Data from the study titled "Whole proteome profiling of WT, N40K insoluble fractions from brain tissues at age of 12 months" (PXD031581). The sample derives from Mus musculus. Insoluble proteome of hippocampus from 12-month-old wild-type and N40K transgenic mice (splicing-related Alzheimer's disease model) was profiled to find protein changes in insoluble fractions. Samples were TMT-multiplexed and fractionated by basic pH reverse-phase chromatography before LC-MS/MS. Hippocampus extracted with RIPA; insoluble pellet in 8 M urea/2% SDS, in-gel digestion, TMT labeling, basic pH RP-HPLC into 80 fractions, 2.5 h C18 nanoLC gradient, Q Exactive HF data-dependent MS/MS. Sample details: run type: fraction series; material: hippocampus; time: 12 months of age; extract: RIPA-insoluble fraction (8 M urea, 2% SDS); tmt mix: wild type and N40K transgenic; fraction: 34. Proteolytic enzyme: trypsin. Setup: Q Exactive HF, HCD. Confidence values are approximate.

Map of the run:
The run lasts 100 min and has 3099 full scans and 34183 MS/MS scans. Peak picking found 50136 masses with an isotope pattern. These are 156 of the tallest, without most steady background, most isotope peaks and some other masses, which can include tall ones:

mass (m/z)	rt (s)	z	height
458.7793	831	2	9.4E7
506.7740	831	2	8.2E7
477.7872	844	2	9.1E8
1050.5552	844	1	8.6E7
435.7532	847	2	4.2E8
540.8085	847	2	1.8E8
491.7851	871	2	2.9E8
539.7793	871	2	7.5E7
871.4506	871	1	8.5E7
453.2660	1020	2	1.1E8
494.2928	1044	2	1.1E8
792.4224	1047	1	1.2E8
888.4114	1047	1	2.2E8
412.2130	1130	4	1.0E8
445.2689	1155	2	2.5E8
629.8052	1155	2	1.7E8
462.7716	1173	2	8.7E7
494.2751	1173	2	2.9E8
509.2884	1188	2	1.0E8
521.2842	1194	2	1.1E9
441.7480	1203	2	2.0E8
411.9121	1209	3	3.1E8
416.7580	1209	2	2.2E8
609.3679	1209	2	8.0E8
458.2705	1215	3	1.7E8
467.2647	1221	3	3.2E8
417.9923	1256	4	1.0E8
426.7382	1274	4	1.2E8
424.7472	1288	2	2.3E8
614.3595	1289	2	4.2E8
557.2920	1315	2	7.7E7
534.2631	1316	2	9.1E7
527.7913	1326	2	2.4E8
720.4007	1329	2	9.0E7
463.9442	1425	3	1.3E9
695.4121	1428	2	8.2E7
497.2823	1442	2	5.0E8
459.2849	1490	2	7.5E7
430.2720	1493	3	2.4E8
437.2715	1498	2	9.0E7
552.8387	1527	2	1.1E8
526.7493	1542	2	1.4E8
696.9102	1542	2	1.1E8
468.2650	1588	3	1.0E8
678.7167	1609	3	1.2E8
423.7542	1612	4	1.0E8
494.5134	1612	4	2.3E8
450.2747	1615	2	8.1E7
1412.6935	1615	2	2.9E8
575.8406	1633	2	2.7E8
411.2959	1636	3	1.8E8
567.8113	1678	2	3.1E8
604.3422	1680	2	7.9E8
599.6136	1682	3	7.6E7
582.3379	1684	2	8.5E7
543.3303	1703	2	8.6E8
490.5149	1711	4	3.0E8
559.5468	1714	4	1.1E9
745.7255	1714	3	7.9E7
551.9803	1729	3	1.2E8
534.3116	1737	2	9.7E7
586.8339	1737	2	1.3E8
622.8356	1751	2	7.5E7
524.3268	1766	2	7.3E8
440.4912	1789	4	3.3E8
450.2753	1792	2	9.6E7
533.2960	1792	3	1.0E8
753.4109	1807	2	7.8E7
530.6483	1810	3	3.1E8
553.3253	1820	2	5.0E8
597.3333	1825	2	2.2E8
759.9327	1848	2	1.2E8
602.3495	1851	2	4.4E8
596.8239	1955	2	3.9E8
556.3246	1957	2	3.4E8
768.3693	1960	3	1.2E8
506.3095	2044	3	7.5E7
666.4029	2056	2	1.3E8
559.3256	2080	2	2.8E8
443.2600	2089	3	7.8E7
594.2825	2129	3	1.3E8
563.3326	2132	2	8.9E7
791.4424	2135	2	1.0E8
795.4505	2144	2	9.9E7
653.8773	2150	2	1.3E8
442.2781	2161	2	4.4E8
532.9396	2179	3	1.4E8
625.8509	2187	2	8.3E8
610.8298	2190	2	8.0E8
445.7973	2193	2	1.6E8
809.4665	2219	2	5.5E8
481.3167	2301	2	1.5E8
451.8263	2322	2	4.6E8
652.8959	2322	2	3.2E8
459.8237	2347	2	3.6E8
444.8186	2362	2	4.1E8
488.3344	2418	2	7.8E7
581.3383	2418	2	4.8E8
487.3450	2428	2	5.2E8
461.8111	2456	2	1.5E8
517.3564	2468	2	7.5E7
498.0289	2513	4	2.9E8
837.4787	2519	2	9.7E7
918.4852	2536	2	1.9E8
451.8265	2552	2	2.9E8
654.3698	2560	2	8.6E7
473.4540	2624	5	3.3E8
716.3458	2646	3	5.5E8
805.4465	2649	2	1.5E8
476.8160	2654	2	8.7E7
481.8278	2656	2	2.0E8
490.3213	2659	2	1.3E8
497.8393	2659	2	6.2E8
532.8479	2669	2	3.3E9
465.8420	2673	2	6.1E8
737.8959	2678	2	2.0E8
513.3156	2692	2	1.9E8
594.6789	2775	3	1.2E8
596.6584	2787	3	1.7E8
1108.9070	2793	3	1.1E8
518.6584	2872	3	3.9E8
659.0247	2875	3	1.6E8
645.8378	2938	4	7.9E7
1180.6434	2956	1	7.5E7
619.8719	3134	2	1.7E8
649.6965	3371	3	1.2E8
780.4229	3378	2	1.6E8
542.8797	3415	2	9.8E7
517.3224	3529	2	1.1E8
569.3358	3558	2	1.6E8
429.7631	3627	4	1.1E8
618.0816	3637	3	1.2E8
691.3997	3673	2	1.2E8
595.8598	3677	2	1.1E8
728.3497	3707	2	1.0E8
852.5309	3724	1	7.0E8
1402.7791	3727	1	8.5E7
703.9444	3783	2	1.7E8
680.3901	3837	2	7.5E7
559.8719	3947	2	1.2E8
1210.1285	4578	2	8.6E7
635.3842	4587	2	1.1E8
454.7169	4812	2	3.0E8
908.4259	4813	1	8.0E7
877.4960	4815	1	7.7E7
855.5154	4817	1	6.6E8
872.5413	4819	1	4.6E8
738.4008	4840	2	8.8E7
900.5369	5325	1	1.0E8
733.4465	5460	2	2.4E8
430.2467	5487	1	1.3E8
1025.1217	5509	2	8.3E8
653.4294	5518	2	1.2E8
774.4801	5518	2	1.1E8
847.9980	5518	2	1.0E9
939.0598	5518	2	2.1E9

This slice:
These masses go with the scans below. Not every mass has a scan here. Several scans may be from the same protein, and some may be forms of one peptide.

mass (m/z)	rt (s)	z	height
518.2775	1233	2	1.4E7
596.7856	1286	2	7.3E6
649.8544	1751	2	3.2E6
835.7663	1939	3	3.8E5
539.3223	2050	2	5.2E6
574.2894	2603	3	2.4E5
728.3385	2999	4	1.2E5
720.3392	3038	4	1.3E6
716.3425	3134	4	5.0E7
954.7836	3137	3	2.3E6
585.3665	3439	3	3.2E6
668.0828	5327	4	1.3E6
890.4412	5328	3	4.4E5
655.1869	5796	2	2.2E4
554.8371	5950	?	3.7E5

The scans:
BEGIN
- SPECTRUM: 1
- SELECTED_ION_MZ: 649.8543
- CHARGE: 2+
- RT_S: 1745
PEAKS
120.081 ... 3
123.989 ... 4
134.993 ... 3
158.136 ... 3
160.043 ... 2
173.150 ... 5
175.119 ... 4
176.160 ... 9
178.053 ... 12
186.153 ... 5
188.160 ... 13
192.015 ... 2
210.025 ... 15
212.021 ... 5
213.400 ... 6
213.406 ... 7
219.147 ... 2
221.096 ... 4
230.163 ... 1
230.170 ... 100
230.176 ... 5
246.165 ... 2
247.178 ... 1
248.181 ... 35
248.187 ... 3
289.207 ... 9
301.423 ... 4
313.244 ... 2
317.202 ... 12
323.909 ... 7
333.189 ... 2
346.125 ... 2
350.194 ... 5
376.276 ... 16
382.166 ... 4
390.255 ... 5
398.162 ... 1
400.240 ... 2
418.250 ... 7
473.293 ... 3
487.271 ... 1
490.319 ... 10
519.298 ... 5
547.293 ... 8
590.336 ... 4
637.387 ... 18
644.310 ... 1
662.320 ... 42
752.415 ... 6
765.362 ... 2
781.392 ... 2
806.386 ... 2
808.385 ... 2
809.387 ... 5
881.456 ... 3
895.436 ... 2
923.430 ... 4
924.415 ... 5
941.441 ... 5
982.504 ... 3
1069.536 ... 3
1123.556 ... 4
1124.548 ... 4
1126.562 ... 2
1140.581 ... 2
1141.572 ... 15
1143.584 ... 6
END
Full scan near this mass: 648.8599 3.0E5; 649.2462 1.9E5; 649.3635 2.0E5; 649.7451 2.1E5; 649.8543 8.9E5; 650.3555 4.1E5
Top candidate: [TMT6plex]-STEDFNK[TMT6plex] (99%)
From: Fibrillin-1 (Fbn1, Q61554)
Identified fragments: 120.081 Imm-F, 230.170 tag ion, 289.207 a1, 317.202 b1, 346.125 internal-TED, 376.276 y1, 390.255 a2, 400.240 b2-H2O, 418.250 b2, 473.293 y2-NH3, 490.319 y2, 519.298 a3, 547.293 b3, 637.387 y3, 644.310 b4-H2O, 662.320 b4, 752.415 y4, 781.392 a5, 809.387 b5, 881.456 y5, 895.436 a6, 923.430 b6, 982.504 y6

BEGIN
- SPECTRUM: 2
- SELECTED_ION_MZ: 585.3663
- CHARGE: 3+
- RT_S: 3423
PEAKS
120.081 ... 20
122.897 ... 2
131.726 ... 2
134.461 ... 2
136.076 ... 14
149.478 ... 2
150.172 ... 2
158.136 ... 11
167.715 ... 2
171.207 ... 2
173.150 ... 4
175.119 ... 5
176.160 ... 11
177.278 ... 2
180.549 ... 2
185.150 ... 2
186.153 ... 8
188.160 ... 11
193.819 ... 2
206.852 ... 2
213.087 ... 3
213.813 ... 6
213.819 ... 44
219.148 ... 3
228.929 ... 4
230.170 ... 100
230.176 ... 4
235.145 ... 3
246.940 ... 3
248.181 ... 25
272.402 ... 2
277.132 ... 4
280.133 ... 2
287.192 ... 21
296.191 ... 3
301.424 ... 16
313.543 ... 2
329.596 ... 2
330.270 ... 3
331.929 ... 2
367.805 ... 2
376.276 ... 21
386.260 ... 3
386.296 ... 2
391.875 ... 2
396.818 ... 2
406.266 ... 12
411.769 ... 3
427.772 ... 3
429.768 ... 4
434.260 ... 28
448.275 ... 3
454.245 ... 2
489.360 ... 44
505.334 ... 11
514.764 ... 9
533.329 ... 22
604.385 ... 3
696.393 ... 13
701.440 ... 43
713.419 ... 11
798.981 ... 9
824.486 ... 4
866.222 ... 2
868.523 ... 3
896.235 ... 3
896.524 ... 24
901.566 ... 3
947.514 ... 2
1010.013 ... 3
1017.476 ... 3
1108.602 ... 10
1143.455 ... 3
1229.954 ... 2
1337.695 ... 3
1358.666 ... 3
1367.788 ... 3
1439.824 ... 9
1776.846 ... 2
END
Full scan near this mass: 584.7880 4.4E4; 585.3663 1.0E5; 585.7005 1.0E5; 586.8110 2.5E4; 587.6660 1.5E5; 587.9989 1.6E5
Top candidate: [TMT6plex]-GFVYK[TMT6plex]PDLK[TMT6plex] (99%)
From: Fibrillin-1 (Fbn1, Q61554)
Identified fragments: 120.081 Imm-F, 136.076 Imm-Y, 230.170 tag ion, 287.192 b1, 376.276 y1, 406.266 a2, 434.260 b2, 489.360 y2, 505.334 a3, 533.329 b3, 604.385 y3, 696.393 b4, 701.440 y4

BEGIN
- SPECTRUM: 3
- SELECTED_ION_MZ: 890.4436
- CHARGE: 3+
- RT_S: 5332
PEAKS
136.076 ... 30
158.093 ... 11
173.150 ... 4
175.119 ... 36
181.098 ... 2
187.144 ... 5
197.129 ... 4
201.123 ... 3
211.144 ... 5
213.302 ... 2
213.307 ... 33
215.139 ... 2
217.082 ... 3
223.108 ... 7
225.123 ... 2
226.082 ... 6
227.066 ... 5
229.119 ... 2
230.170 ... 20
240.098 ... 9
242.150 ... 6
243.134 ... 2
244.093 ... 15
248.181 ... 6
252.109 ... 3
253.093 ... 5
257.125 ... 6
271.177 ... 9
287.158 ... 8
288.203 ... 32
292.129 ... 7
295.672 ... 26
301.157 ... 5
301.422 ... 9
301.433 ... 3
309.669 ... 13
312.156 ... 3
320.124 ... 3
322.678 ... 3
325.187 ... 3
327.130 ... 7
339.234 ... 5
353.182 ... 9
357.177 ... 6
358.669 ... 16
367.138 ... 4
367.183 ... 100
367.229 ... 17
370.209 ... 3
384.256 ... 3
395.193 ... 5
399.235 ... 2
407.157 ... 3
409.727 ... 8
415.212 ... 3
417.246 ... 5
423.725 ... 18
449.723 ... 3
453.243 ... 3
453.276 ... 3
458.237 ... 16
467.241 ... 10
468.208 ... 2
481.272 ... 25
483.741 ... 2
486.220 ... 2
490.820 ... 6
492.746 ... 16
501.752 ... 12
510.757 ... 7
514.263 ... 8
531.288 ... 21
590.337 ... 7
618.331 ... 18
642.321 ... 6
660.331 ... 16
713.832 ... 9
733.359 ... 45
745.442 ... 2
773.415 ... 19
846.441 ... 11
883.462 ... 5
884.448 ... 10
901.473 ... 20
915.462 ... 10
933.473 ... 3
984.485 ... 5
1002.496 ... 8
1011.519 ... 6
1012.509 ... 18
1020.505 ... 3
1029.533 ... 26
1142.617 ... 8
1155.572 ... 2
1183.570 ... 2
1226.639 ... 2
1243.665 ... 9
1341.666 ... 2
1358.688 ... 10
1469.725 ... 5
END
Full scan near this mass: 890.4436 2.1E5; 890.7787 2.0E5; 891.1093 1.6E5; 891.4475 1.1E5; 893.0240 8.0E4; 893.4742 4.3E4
Top candidate: [TMT6plex]-HNHDLSSYQDTIQQLENELR (99%)
From: Neurofilament medium polypeptide (Nefm, P08553)
Identified fragments: 136.076 Imm-Y, 158.093 y1-NH3, 175.119 y1, 187.144 internal-TI-CO, 197.129 internal-TI-H2O, 201.123 internal-LS, 215.139 internal-TI, 217.082 internal-DT, 225.123 internal-LE-H2O, 229.119 internal-DL, 230.170 tag ion, 242.150 internal-IQ, 243.134 internal-LE, 244.093 internal-QD, 252.109 internal-NH, 253.093 internal-HD, 257.125 internal-QQ, 271.177 y2-NH3, 288.203 y2, 292.129 internal-YQ, 301.157 b3-NH3^2, 309.669 b3^2, 339.234 a1, 357.177 internal-LEN, 358.669 b4-NH3^2, 367.138 internal-NHD, 367.183 b4^2, 367.229 b1, 370.209 internal-IQQ, 399.235 y3-H2O, 407.157 internal-YQD, 415.212 b5-NH3^2, 417.246 y3, 423.725 b5^2, 453.276 a2, 458.237 b6-H2O^2, 467.241 b6^2, 481.272 b2, 486.220 internal-LENE, 501.752 b7-H2O^2, 510.757 b7^2, 514.263 y4-NH3, 531.288 y4, 590.337 a3, 618.331 b3, 642.321 y5-H2O, 660.331 y5, 713.832 b10^2, 733.359 b4, 773.415 y6, 846.441 b5, 883.462 y7-H2O, 901.473 y7, 915.462 b6-H2O, 933.473 b6, 1002.496 b7-H2O, 1011.519 y8-H2O, 1012.509 y8-NH3, 1020.505 b7, 1029.533 y8, 1142.617 y9, 1155.572 a8, 1183.570 b8, 1226.639 y10-NH3, 1243.665 y10, 1341.666 y11-NH3, 1358.688 y11, 1469.725 y12-NH3

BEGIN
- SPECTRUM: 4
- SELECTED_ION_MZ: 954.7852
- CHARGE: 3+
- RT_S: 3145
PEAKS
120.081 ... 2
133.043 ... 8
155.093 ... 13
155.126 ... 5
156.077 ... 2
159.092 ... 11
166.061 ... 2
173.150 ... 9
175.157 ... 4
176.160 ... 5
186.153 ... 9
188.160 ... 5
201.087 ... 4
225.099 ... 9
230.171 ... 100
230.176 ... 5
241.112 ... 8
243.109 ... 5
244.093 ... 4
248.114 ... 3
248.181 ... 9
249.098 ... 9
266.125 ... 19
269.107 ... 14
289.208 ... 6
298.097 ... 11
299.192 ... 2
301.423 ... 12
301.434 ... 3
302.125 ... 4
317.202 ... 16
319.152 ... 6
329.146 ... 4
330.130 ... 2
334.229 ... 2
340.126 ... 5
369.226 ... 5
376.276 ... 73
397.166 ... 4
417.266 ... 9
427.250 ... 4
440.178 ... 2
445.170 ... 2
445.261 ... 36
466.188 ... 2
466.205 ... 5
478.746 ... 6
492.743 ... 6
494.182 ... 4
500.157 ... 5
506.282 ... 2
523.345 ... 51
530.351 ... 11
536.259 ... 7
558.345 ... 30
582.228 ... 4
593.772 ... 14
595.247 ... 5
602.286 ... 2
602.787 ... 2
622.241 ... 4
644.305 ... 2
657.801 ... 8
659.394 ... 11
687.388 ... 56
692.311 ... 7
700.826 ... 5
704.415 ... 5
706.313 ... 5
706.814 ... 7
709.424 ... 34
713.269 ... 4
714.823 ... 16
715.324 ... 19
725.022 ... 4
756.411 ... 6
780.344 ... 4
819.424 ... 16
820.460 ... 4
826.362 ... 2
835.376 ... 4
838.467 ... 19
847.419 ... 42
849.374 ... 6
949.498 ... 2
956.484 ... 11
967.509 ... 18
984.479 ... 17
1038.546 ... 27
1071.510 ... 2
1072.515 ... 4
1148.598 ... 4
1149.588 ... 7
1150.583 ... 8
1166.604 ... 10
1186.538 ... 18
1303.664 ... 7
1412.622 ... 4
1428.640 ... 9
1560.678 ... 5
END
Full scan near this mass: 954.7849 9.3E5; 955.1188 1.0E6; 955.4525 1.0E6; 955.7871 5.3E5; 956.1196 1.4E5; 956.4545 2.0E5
Top candidate: [TMT6plex]-SQLEC[Carbamidomethyl]HSDQNMHQAEEWFK[TMT6plex] (99%)
From: Neurofilament medium polypeptide (Nefm, P08553)
Identified fragments: 120.081 Imm-F, 133.043 Imm-C(cam), 159.092 Imm-W, 201.087 internal-AE, 225.099 internal-HS, 230.171 tag ion, 241.112 internal-MH-CO, 243.109 internal-QN, 244.093 internal-DQ, 266.125 internal-HQ, 269.107 internal-MH, 289.208 a1, 298.097 internal-C[Carbamidomethyl]H, 317.202 b1, 329.146 internal-QAE, 330.130 internal-AEE, 340.126 internal-HSD, 376.276 y1, 397.166 internal-MHQ, 417.266 a2, 427.250 b2-H2O, 445.170 internal-EEW, 445.261 b2, 466.205 internal-HQAE, 492.743 b6^2, 500.157 internal-C[Carbamidomethyl]HSD, 523.345 y2, 530.351 a3, 536.259 b7^2, 558.345 b3, 593.772 b8^2, 657.801 b9^2, 659.394 a4, 687.388 b4, 706.313 b10-NH3^2, 706.814 b10-NH3^2 13C, 709.424 y3, 714.823 b10^2, 715.324 b10^2 13C, 780.344 b11^2, 819.424 a5, 820.460 y4-H2O, 838.467 y4, 847.419 b5, 949.498 y5-H2O, 956.484 a6, 967.509 y5, 984.479 b6, 1038.546 y6, 1071.510 b7, 1148.598 y7-H2O, 1149.588 y7-NH3, 1150.583 y7-NH3 13C, 1166.604 y7, 1186.538 b8, 1303.664 y8, 1428.640 b10

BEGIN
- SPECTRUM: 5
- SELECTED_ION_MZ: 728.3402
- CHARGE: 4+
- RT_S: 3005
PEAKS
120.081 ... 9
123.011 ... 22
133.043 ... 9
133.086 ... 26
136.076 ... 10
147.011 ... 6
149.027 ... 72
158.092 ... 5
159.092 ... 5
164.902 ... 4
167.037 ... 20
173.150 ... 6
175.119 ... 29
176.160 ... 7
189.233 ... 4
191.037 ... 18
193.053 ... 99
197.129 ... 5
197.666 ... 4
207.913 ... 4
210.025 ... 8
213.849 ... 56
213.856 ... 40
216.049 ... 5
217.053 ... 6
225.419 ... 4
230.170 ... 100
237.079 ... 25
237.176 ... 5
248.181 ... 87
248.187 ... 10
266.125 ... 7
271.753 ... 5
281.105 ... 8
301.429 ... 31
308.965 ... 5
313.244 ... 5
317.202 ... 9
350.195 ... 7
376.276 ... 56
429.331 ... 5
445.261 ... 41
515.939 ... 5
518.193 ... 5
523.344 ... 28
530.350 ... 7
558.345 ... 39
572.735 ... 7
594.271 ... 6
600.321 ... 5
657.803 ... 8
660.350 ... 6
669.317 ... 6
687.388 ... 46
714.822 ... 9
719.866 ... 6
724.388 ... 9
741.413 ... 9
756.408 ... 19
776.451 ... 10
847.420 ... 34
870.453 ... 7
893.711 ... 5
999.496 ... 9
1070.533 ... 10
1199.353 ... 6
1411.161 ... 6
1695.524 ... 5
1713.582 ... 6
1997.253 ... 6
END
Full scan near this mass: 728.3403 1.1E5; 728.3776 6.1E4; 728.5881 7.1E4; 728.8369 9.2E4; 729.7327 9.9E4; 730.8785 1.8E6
Against scan 4, this peptide measures about 48.00 Da heavier. Shared peaks include scan 4's b2, b3, b4, b5, b9^2, b10^2, y1 and y2.
Top candidate: [TMT6plex]-SQLEC[Carbamidomethyl]HSDQNM[Oxidation]HQAEEW[Dioxidation]FK[TMT6plex] (85%) or [TMT6plex]-SQLEC[Carbamidomethyl]HSDQNMH[Oxidation]QAEEW[Dioxidation]FK[TMT6plex] (5%)
From: Neurofilament medium polypeptide (Nefm, P08553)
Identified fragments under the best match: 120.081 Imm-F, 133.043 Imm-C(cam), 159.092 Imm-W, 230.170 tag ion, 317.202 b1, 376.276 y1, 445.261 b2, 523.344 y2, 530.350 a3, 558.345 b3, 657.803 b9^2, 687.388 b4, 714.822 b10^2, 724.388 y3-NH3, 741.413 y3, 847.420 b5, 870.453 y4, 999.496 y5, 1070.533 y6

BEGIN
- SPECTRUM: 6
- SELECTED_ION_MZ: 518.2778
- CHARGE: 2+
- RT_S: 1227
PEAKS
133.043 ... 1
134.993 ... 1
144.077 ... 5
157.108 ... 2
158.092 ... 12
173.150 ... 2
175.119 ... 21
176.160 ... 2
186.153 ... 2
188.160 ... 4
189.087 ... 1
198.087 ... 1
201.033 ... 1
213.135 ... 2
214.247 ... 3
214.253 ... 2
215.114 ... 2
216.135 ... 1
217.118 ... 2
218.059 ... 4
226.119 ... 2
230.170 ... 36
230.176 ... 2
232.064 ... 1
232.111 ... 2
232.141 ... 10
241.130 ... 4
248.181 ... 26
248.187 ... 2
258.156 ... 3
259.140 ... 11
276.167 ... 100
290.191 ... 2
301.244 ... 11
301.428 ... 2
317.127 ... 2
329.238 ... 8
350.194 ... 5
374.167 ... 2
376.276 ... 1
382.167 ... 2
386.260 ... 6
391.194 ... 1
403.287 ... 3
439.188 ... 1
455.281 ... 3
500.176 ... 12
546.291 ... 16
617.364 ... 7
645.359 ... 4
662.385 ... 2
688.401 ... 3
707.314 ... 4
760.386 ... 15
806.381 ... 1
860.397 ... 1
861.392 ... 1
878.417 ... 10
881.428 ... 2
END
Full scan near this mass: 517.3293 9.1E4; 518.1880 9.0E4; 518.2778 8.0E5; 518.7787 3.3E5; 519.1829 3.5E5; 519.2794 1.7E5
Top candidate: [TMT6plex]-VGC[Carbamidomethyl]VDTR (99%)
From: Fibrillin-1 (Fbn1, Q61554)
Identified fragments: 133.043 Imm-C(cam), 157.108 y1-H2O, 158.092 y1-NH3, 175.119 y1, 218.059 internal-GC[Carbamidomethyl], 230.170 tag ion, 258.156 y2-H2O, 259.140 y2-NH3, 276.167 y2, 301.244 a1, 317.127 internal-GC[Carbamidomethyl]V, 329.238 b1, 374.167 y3-NH3, 386.260 b2, 391.194 y3, 546.291 b3, 617.364 a4, 645.359 b4, 707.314 y6, 760.386 b5

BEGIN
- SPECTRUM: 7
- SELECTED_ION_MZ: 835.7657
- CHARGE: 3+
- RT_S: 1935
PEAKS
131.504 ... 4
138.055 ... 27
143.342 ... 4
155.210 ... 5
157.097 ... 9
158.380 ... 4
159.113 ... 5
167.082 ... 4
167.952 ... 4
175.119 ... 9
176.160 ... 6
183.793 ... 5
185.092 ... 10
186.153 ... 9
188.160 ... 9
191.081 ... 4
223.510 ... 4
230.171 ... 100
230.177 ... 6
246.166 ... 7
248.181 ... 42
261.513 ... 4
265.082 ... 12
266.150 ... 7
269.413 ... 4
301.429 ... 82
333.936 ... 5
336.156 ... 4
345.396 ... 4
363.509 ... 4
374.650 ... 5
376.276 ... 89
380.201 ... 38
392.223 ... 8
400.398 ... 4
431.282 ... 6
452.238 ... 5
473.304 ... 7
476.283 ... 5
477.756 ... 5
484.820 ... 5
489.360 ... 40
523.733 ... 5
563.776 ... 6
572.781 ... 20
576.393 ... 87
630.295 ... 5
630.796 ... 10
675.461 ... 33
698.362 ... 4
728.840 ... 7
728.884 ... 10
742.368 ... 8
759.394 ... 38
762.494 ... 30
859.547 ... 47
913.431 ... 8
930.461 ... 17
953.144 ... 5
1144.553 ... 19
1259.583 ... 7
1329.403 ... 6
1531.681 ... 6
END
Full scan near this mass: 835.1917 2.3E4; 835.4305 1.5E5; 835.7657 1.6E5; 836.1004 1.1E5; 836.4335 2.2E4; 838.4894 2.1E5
Top candidate: [TMT6plex]-SRGGGDGNVDDTGNNPSVSLK[TMT6plex] selected as M+1 (98%)
From: Transcriptional regulator ATRX (Atrx, Q61687)
Identified fragments: 157.097 internal-PS-CO, 167.082 internal-PS-H2O, 185.092 internal-PS, 230.171 tag ion, 376.276 y1, 380.201 b6^2, 473.304 b2, 489.360 y2, 563.776 b10-H2O^2, 572.781 b10^2, 576.393 y3, 630.295 b11^2, 630.796 b11^2 13C, 675.461 y4, 742.368 b6-NH3, 759.394 b6, 762.494 y5, 859.547 y6, 913.431 b8-NH3, 930.461 b8, 1144.553 b10, 1259.583 b11

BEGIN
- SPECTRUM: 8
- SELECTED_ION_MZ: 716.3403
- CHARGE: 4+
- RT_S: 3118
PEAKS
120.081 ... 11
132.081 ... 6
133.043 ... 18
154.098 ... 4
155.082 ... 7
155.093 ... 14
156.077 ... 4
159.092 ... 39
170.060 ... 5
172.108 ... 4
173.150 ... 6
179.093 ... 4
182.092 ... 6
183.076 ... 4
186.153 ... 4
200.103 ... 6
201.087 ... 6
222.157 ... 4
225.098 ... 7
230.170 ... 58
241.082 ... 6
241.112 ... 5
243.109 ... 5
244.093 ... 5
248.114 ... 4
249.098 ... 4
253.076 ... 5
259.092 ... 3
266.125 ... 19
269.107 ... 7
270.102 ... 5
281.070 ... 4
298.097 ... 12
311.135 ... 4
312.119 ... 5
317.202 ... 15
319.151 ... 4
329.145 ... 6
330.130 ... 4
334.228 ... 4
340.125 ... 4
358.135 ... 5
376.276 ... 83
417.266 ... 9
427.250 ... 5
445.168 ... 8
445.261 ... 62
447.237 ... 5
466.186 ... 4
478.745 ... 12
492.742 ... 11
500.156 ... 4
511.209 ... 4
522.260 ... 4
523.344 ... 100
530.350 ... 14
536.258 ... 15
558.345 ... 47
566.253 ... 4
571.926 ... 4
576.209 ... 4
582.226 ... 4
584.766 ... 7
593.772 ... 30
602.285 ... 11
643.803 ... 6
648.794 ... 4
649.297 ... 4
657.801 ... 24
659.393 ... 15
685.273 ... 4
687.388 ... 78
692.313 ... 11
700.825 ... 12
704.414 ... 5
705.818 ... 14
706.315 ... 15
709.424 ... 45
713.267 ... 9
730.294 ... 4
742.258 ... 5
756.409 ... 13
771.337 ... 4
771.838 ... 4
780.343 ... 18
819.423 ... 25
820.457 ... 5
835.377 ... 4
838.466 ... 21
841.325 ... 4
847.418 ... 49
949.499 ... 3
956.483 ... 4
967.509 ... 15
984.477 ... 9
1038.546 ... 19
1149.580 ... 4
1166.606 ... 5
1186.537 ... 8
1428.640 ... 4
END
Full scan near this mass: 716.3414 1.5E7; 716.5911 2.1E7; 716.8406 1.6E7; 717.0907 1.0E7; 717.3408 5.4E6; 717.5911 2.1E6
The same neutral mass as scan 4, at another charge and at about the same time. The peaks in common include that scan's b11^2, y1, y2, y3, y4, y5, y6 and y7.
Top candidate: [TMT6plex]-SQLEC[Carbamidomethyl]HSDQNMHQAEEWFK[TMT6plex] (99%)
From: Neurofilament medium polypeptide (Nefm, P08553)
Identified fragments: 120.081 Imm-F, 133.043 Imm-C(cam), 159.092 Imm-W, 172.108 internal-QA-CO, 183.076 internal-AE-H2O, 200.103 internal-QA, 201.087 internal-AE, 225.098 internal-HS, 230.170 tag ion, 241.082 internal-EE-H2O, 241.112 internal-MH-CO, 243.109 internal-QN, 244.093 internal-DQ, 259.092 internal-EE, 266.125 internal-HQ, 269.107 internal-MH, 270.102 internal-C[Carbamidomethyl]H-CO, 298.097 internal-C[Carbamidomethyl]H, 311.135 internal-QAE-H2O, 312.119 internal-AEE-H2O, 317.202 b1, 329.145 internal-QAE, 330.130 internal-AEE, 340.125 internal-HSD, 358.135 internal-DQN, 376.276 y1, 417.266 a2, 427.250 b2-H2O, 445.168 internal-EEW, 445.261 b2, 492.742 b6^2, 500.156 internal-C[Carbamidomethyl]HSD, 511.209 internal-QNMH, 523.344 y2, 530.350 a3, 536.258 b7^2, 558.345 b3, 566.253 b12^3, 584.766 b8-H2O^2, 593.772 b8^2, 648.794 b9-H2O^2, 649.297 b9-H2O^2 13C, 657.801 b9^2, 659.393 a4, 687.388 b4, 705.818 b10-H2O^2, 706.315 b10-NH3^2, 709.424 y3, 771.337 b11-H2O^2, 771.838 b11-H2O^2 13C, 780.343 b11^2, 819.423 a5, 820.457 y4-H2O, 838.466 y4, 847.418 b5, 949.499 y5-H2O, 956.483 a6, 967.509 y5, 984.477 b6, 1038.546 y6, 1149.580 y7-NH3, 1166.606 y7, 1186.537 b8, 1428.640 b10

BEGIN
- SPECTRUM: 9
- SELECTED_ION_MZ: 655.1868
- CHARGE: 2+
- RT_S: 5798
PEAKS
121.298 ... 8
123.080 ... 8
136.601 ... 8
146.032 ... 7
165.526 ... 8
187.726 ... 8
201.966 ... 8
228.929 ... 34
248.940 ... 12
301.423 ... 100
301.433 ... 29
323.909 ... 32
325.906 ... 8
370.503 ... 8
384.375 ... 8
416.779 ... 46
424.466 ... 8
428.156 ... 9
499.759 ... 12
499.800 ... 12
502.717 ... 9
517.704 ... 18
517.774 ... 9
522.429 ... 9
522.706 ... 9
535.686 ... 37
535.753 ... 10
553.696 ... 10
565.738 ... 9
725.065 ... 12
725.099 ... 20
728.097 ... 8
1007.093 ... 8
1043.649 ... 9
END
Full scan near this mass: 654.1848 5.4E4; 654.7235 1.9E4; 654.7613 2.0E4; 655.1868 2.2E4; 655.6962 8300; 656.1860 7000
Top candidate: unknown

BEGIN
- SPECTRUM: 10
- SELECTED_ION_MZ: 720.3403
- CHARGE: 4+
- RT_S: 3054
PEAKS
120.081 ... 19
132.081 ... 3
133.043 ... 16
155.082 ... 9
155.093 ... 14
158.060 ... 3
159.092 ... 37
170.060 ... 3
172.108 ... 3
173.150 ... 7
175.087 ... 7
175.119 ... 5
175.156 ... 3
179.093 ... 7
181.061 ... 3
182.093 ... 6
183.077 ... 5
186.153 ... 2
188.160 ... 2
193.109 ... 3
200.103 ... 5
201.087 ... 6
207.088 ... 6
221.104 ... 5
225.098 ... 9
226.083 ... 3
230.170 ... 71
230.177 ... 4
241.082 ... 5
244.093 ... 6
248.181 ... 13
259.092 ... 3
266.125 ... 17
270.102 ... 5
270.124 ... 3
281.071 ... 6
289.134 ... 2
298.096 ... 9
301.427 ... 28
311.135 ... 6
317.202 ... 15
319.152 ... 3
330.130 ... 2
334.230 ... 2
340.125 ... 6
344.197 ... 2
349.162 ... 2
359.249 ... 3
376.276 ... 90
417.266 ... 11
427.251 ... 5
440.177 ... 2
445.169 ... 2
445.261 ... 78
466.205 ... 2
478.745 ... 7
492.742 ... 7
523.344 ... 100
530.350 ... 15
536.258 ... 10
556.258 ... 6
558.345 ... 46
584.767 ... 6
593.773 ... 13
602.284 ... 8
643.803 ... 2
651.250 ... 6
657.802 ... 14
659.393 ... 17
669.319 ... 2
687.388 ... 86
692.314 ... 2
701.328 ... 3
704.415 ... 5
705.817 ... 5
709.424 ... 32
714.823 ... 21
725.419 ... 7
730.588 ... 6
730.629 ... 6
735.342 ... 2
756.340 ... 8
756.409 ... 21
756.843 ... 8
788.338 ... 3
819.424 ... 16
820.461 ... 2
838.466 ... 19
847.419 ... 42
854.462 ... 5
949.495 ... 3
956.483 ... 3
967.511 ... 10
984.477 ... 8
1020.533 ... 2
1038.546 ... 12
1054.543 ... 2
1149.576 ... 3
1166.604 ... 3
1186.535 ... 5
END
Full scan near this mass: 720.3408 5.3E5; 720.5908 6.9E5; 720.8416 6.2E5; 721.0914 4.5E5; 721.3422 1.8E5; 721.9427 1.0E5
Compared with scan 4, this peptide measures about 16.00 Da heavier. The peaks in common include that scan's b10^2, y1, y2, y3, y4, y5, y6 and y7. Moved by the same mass, divided by the ion's charge: scan 4's b11^2 to 788.338.
Top candidate: [TMT6plex]-SQLEC[Carbamidomethyl]HSDQNM[Oxidation]HQAEEWFK[TMT6plex] (99%)
From: Neurofilament medium polypeptide (Nefm, P08553)
Identified fragments: 120.081 Imm-F, 133.043 Imm-C(cam), 159.092 Imm-W, 172.108 internal-QA-CO, 183.077 internal-AE-H2O, 200.103 internal-QA, 201.087 internal-AE, 207.088 internal-HS-H2O, 225.098 internal-HS, 230.170 tag ion, 241.082 internal-EE-H2O, 244.093 internal-DQ, 259.092 internal-EE, 266.125 internal-HQ, 270.102 internal-C[Carbamidomethyl]H-CO, 298.096 internal-C[Carbamidomethyl]H, 317.202 b1, 330.130 internal-AEE, 340.125 internal-HSD, 359.249 y1-NH3, 376.276 y1, 417.266 a2, 427.251 b2-H2O, 445.169 internal-EEW, 445.261 b2, 466.205 internal-HQAE, 492.742 b6^2, 523.344 y2, 530.350 a3, 536.258 b7^2, 558.345 b3, 584.767 b8-H2O^2, 593.773 b8^2, 657.802 b9^2, 659.393 a4, 687.388 b4, 705.817 b10-H2O^2, 709.424 y3, 714.823 b10^2, 788.338 b11^2, 819.424 a5, 820.461 y4-H2O, 838.466 y4, 847.419 b5, 949.495 y5-H2O, 956.483 a6, 967.511 y5, 984.477 b6, 1020.533 y6-H2O, 1038.546 y6, 1149.576 y7-NH3, 1166.604 y7, 1186.535 b8

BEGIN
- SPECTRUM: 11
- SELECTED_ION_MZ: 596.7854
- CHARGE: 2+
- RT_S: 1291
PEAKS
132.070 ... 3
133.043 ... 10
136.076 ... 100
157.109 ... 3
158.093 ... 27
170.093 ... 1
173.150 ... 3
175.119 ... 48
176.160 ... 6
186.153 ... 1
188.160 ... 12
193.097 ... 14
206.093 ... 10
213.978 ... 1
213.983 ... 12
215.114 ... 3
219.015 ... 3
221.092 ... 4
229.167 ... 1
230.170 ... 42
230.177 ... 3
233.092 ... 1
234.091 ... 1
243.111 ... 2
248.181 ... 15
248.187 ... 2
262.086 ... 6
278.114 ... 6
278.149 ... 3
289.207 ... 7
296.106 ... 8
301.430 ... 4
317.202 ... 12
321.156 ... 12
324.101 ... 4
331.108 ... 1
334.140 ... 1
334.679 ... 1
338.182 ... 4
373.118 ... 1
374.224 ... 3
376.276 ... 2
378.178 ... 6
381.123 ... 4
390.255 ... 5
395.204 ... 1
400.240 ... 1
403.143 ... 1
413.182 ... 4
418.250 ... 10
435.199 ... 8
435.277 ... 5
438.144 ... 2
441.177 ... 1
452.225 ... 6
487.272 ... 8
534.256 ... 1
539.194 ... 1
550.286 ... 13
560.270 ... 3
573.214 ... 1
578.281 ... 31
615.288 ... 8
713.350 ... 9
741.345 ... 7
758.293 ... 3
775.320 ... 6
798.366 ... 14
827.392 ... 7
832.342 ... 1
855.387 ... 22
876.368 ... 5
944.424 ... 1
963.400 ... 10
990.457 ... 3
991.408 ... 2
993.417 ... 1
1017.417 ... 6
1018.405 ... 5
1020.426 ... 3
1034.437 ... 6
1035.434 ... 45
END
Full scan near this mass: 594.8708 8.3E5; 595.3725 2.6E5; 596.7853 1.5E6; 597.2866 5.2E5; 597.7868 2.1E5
Top candidate: [TMT6plex]-STC[Carbamidomethyl]YGGYR (99%)
From: Fibrillin-1 (Fbn1, Q61554)
Identified fragments: 133.043 Imm-C(cam), 136.076 Imm-Y, 157.109 y1-H2O, 158.093 y1-NH3, 175.119 y1, 193.097 internal-YG-CO, 221.092 internal-YG, 230.170 tag ion, 234.091 internal-TC[Carbamidomethyl]-CO, 262.086 internal-TC[Carbamidomethyl], 278.114 internal-YGG, 289.207 a1, 296.106 internal-C[Carbamidomethyl]Y-CO, 317.202 b1, 321.156 y2-NH3, 324.101 internal-C[Carbamidomethyl]Y, 338.182 y2, 378.178 y3-NH3, 381.123 internal-C[Carbamidomethyl]YG, 390.255 a2, 395.204 y3, 400.240 b2-H2O, 418.250 b2, 435.199 y4-NH3, 438.144 internal-C[Carbamidomethyl]YGG, 441.177 internal-YGGY, 452.225 y4, 550.286 a3, 560.270 b3-H2O, 578.281 b3, 615.288 y5, 713.350 a4, 741.345 b4, 758.293 y6-NH3, 775.320 y6, 798.366 b5, 827.392 a6, 855.387 b6, 876.368 y7

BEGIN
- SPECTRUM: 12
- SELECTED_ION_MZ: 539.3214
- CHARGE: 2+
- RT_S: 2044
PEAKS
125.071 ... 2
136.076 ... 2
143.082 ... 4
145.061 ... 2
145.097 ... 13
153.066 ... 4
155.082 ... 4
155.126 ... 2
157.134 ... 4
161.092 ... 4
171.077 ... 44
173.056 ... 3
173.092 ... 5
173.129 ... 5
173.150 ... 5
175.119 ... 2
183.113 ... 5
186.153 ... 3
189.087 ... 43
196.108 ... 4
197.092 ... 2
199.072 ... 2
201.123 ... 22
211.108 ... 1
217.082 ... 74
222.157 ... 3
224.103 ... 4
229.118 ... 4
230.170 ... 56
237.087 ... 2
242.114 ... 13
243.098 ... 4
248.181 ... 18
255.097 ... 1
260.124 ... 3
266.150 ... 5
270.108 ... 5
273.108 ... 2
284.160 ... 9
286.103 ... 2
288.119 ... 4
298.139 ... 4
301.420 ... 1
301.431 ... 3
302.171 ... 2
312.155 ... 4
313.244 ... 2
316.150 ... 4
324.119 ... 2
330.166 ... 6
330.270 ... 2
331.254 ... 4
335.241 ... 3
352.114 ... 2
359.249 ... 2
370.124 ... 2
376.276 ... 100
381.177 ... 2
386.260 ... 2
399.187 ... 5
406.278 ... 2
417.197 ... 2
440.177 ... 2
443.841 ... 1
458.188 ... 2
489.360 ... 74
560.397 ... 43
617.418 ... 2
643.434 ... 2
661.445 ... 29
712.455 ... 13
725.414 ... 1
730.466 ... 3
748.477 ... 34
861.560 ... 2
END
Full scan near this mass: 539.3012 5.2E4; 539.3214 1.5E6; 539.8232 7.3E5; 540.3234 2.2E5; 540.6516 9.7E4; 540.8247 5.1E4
Top candidate: TDISTALK[TMT6plex] (95%)
From: Neurofilament medium polypeptide (Nefm, P08553)
Identified fragments: 145.097 internal-TA-CO, 155.082 internal-TA-H2O, 173.092 internal-TA, 173.129 internal-IS-CO, 183.113 internal-IS-H2O, 189.087 a2, 199.072 b2-H2O, 201.123 internal-IS, 217.082 b2, 229.118 internal-DI, 230.170 tag ion, 242.114 internal-STA-H2O, 260.124 internal-STA, 298.139 internal-DIS-H2O, 302.171 a3, 312.155 b3-H2O, 316.150 internal-DIS, 330.166 b3, 359.249 y1-NH3, 376.276 y1, 399.187 b4-H2O, 417.197 b4, 489.360 y2, 560.397 y3, 643.434 y4-H2O, 661.445 y4, 730.466 y5-H2O, 748.477 y5, 861.560 y6

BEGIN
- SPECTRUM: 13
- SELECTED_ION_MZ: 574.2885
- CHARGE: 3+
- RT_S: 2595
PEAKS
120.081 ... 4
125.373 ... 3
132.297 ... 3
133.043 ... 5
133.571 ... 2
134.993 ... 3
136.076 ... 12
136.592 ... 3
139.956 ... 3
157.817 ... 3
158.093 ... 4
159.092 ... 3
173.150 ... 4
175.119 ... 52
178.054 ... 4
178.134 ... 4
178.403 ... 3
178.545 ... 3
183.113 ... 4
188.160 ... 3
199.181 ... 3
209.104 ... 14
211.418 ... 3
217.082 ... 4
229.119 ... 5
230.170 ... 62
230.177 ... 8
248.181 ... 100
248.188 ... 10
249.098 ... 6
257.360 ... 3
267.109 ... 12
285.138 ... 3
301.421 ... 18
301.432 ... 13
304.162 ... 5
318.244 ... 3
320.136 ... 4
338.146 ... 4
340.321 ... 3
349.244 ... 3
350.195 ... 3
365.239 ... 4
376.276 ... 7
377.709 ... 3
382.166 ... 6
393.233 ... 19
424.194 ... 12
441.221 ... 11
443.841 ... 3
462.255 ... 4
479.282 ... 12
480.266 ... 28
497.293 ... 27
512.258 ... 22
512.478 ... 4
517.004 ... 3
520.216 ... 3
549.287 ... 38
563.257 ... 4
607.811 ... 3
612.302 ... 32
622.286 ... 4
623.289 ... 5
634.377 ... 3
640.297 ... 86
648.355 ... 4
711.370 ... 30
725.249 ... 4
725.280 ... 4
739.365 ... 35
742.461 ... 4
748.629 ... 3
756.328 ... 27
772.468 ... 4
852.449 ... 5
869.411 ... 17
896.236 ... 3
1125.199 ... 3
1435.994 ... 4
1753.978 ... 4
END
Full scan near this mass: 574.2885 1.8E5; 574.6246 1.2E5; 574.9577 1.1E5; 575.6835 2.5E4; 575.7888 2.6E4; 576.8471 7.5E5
Top candidate: [TMT6plex]-YSC[Carbamidomethyl]VILDEAHER (99%)
From: ATP-dependent RNA helicase DHX33 (Dhx33, Q80VY9)
Identified fragments: 133.043 Imm-C(cam), 136.076 Imm-Y, 158.093 y1-NH3, 175.119 y1, 209.104 internal-AH, 229.119 internal-LD, 230.170 tag ion, 249.098 internal-HE-H2O, 267.109 internal-HE, 304.162 y2, 320.136 internal-EAH-H2O, 338.146 internal-EAH, 365.239 a1, 393.233 b1, 424.194 y3-NH3, 441.221 y3, 462.255 b2-H2O, 480.266 b2, 512.258 y4, 612.302 a3, 622.286 b3-H2O, 623.289 y5-H2O, 640.297 b3, 711.370 a4, 739.365 b4, 756.328 y6, 852.449 b5, 869.411 y7

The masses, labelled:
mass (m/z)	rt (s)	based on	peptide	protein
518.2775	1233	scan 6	[TMT6plex]-VGC[Carbamidomethyl]VDTR	Fbn1
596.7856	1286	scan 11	[TMT6plex]-STC[Carbamidomethyl]YGGYR	Fbn1
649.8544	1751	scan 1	[TMT6plex]-STEDFNK[TMT6plex]	Fbn1
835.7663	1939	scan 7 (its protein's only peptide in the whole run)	[TMT6plex]-SRGGGDGNVDDTGNNPSVSLK[TMT6plex] selected as M+1	Atrx (rests on one peptide)
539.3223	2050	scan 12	TDISTALK[TMT6plex]	Nefm
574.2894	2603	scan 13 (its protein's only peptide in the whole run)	[TMT6plex]-YSC[Carbamidomethyl]VILDEAHER	Dhx33 (rests on one peptide)
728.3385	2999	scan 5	[TMT6plex]-SQLEC[Carbamidomethyl]HSDQNM[Oxidation]HQAEEW[Dioxidation]FK[TMT6plex] (site uncertain)	Nefm
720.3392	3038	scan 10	[TMT6plex]-SQLEC[Carbamidomethyl]HSDQNM[Oxidation]HQAEEWFK[TMT6plex]	Nefm
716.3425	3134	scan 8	[TMT6plex]-SQLEC[Carbamidomethyl]HSDQNMHQAEEWFK[TMT6plex]	Nefm
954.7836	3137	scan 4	[TMT6plex]-SQLEC[Carbamidomethyl]HSDQNMHQAEEWFK[TMT6plex]	Nefm
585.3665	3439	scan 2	[TMT6plex]-GFVYK[TMT6plex]PDLK[TMT6plex]	Fbn1
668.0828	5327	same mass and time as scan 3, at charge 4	[TMT6plex]-HNHDLSSYQDTIQQLENELR	Nefm
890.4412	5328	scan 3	[TMT6plex]-HNHDLSSYQDTIQQLENELR	Nefm
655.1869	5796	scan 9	unknown	-
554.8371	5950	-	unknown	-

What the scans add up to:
- Scans 1, 2, 6 and 11: 4 peptides of Fibrillin-1 (Fbn1, Q61554). These scans cover residues 381-387, 661-668, 797-805 and 1526-1532 of its 2873 residues.
- Scans 3, 4, 5, 8, 10 and 12: 3 peptides of Neurofilament medium polypeptide (Nefm, P08553). These scans cover residues 262-269, 273-291 and 350-369 of its 848 residues.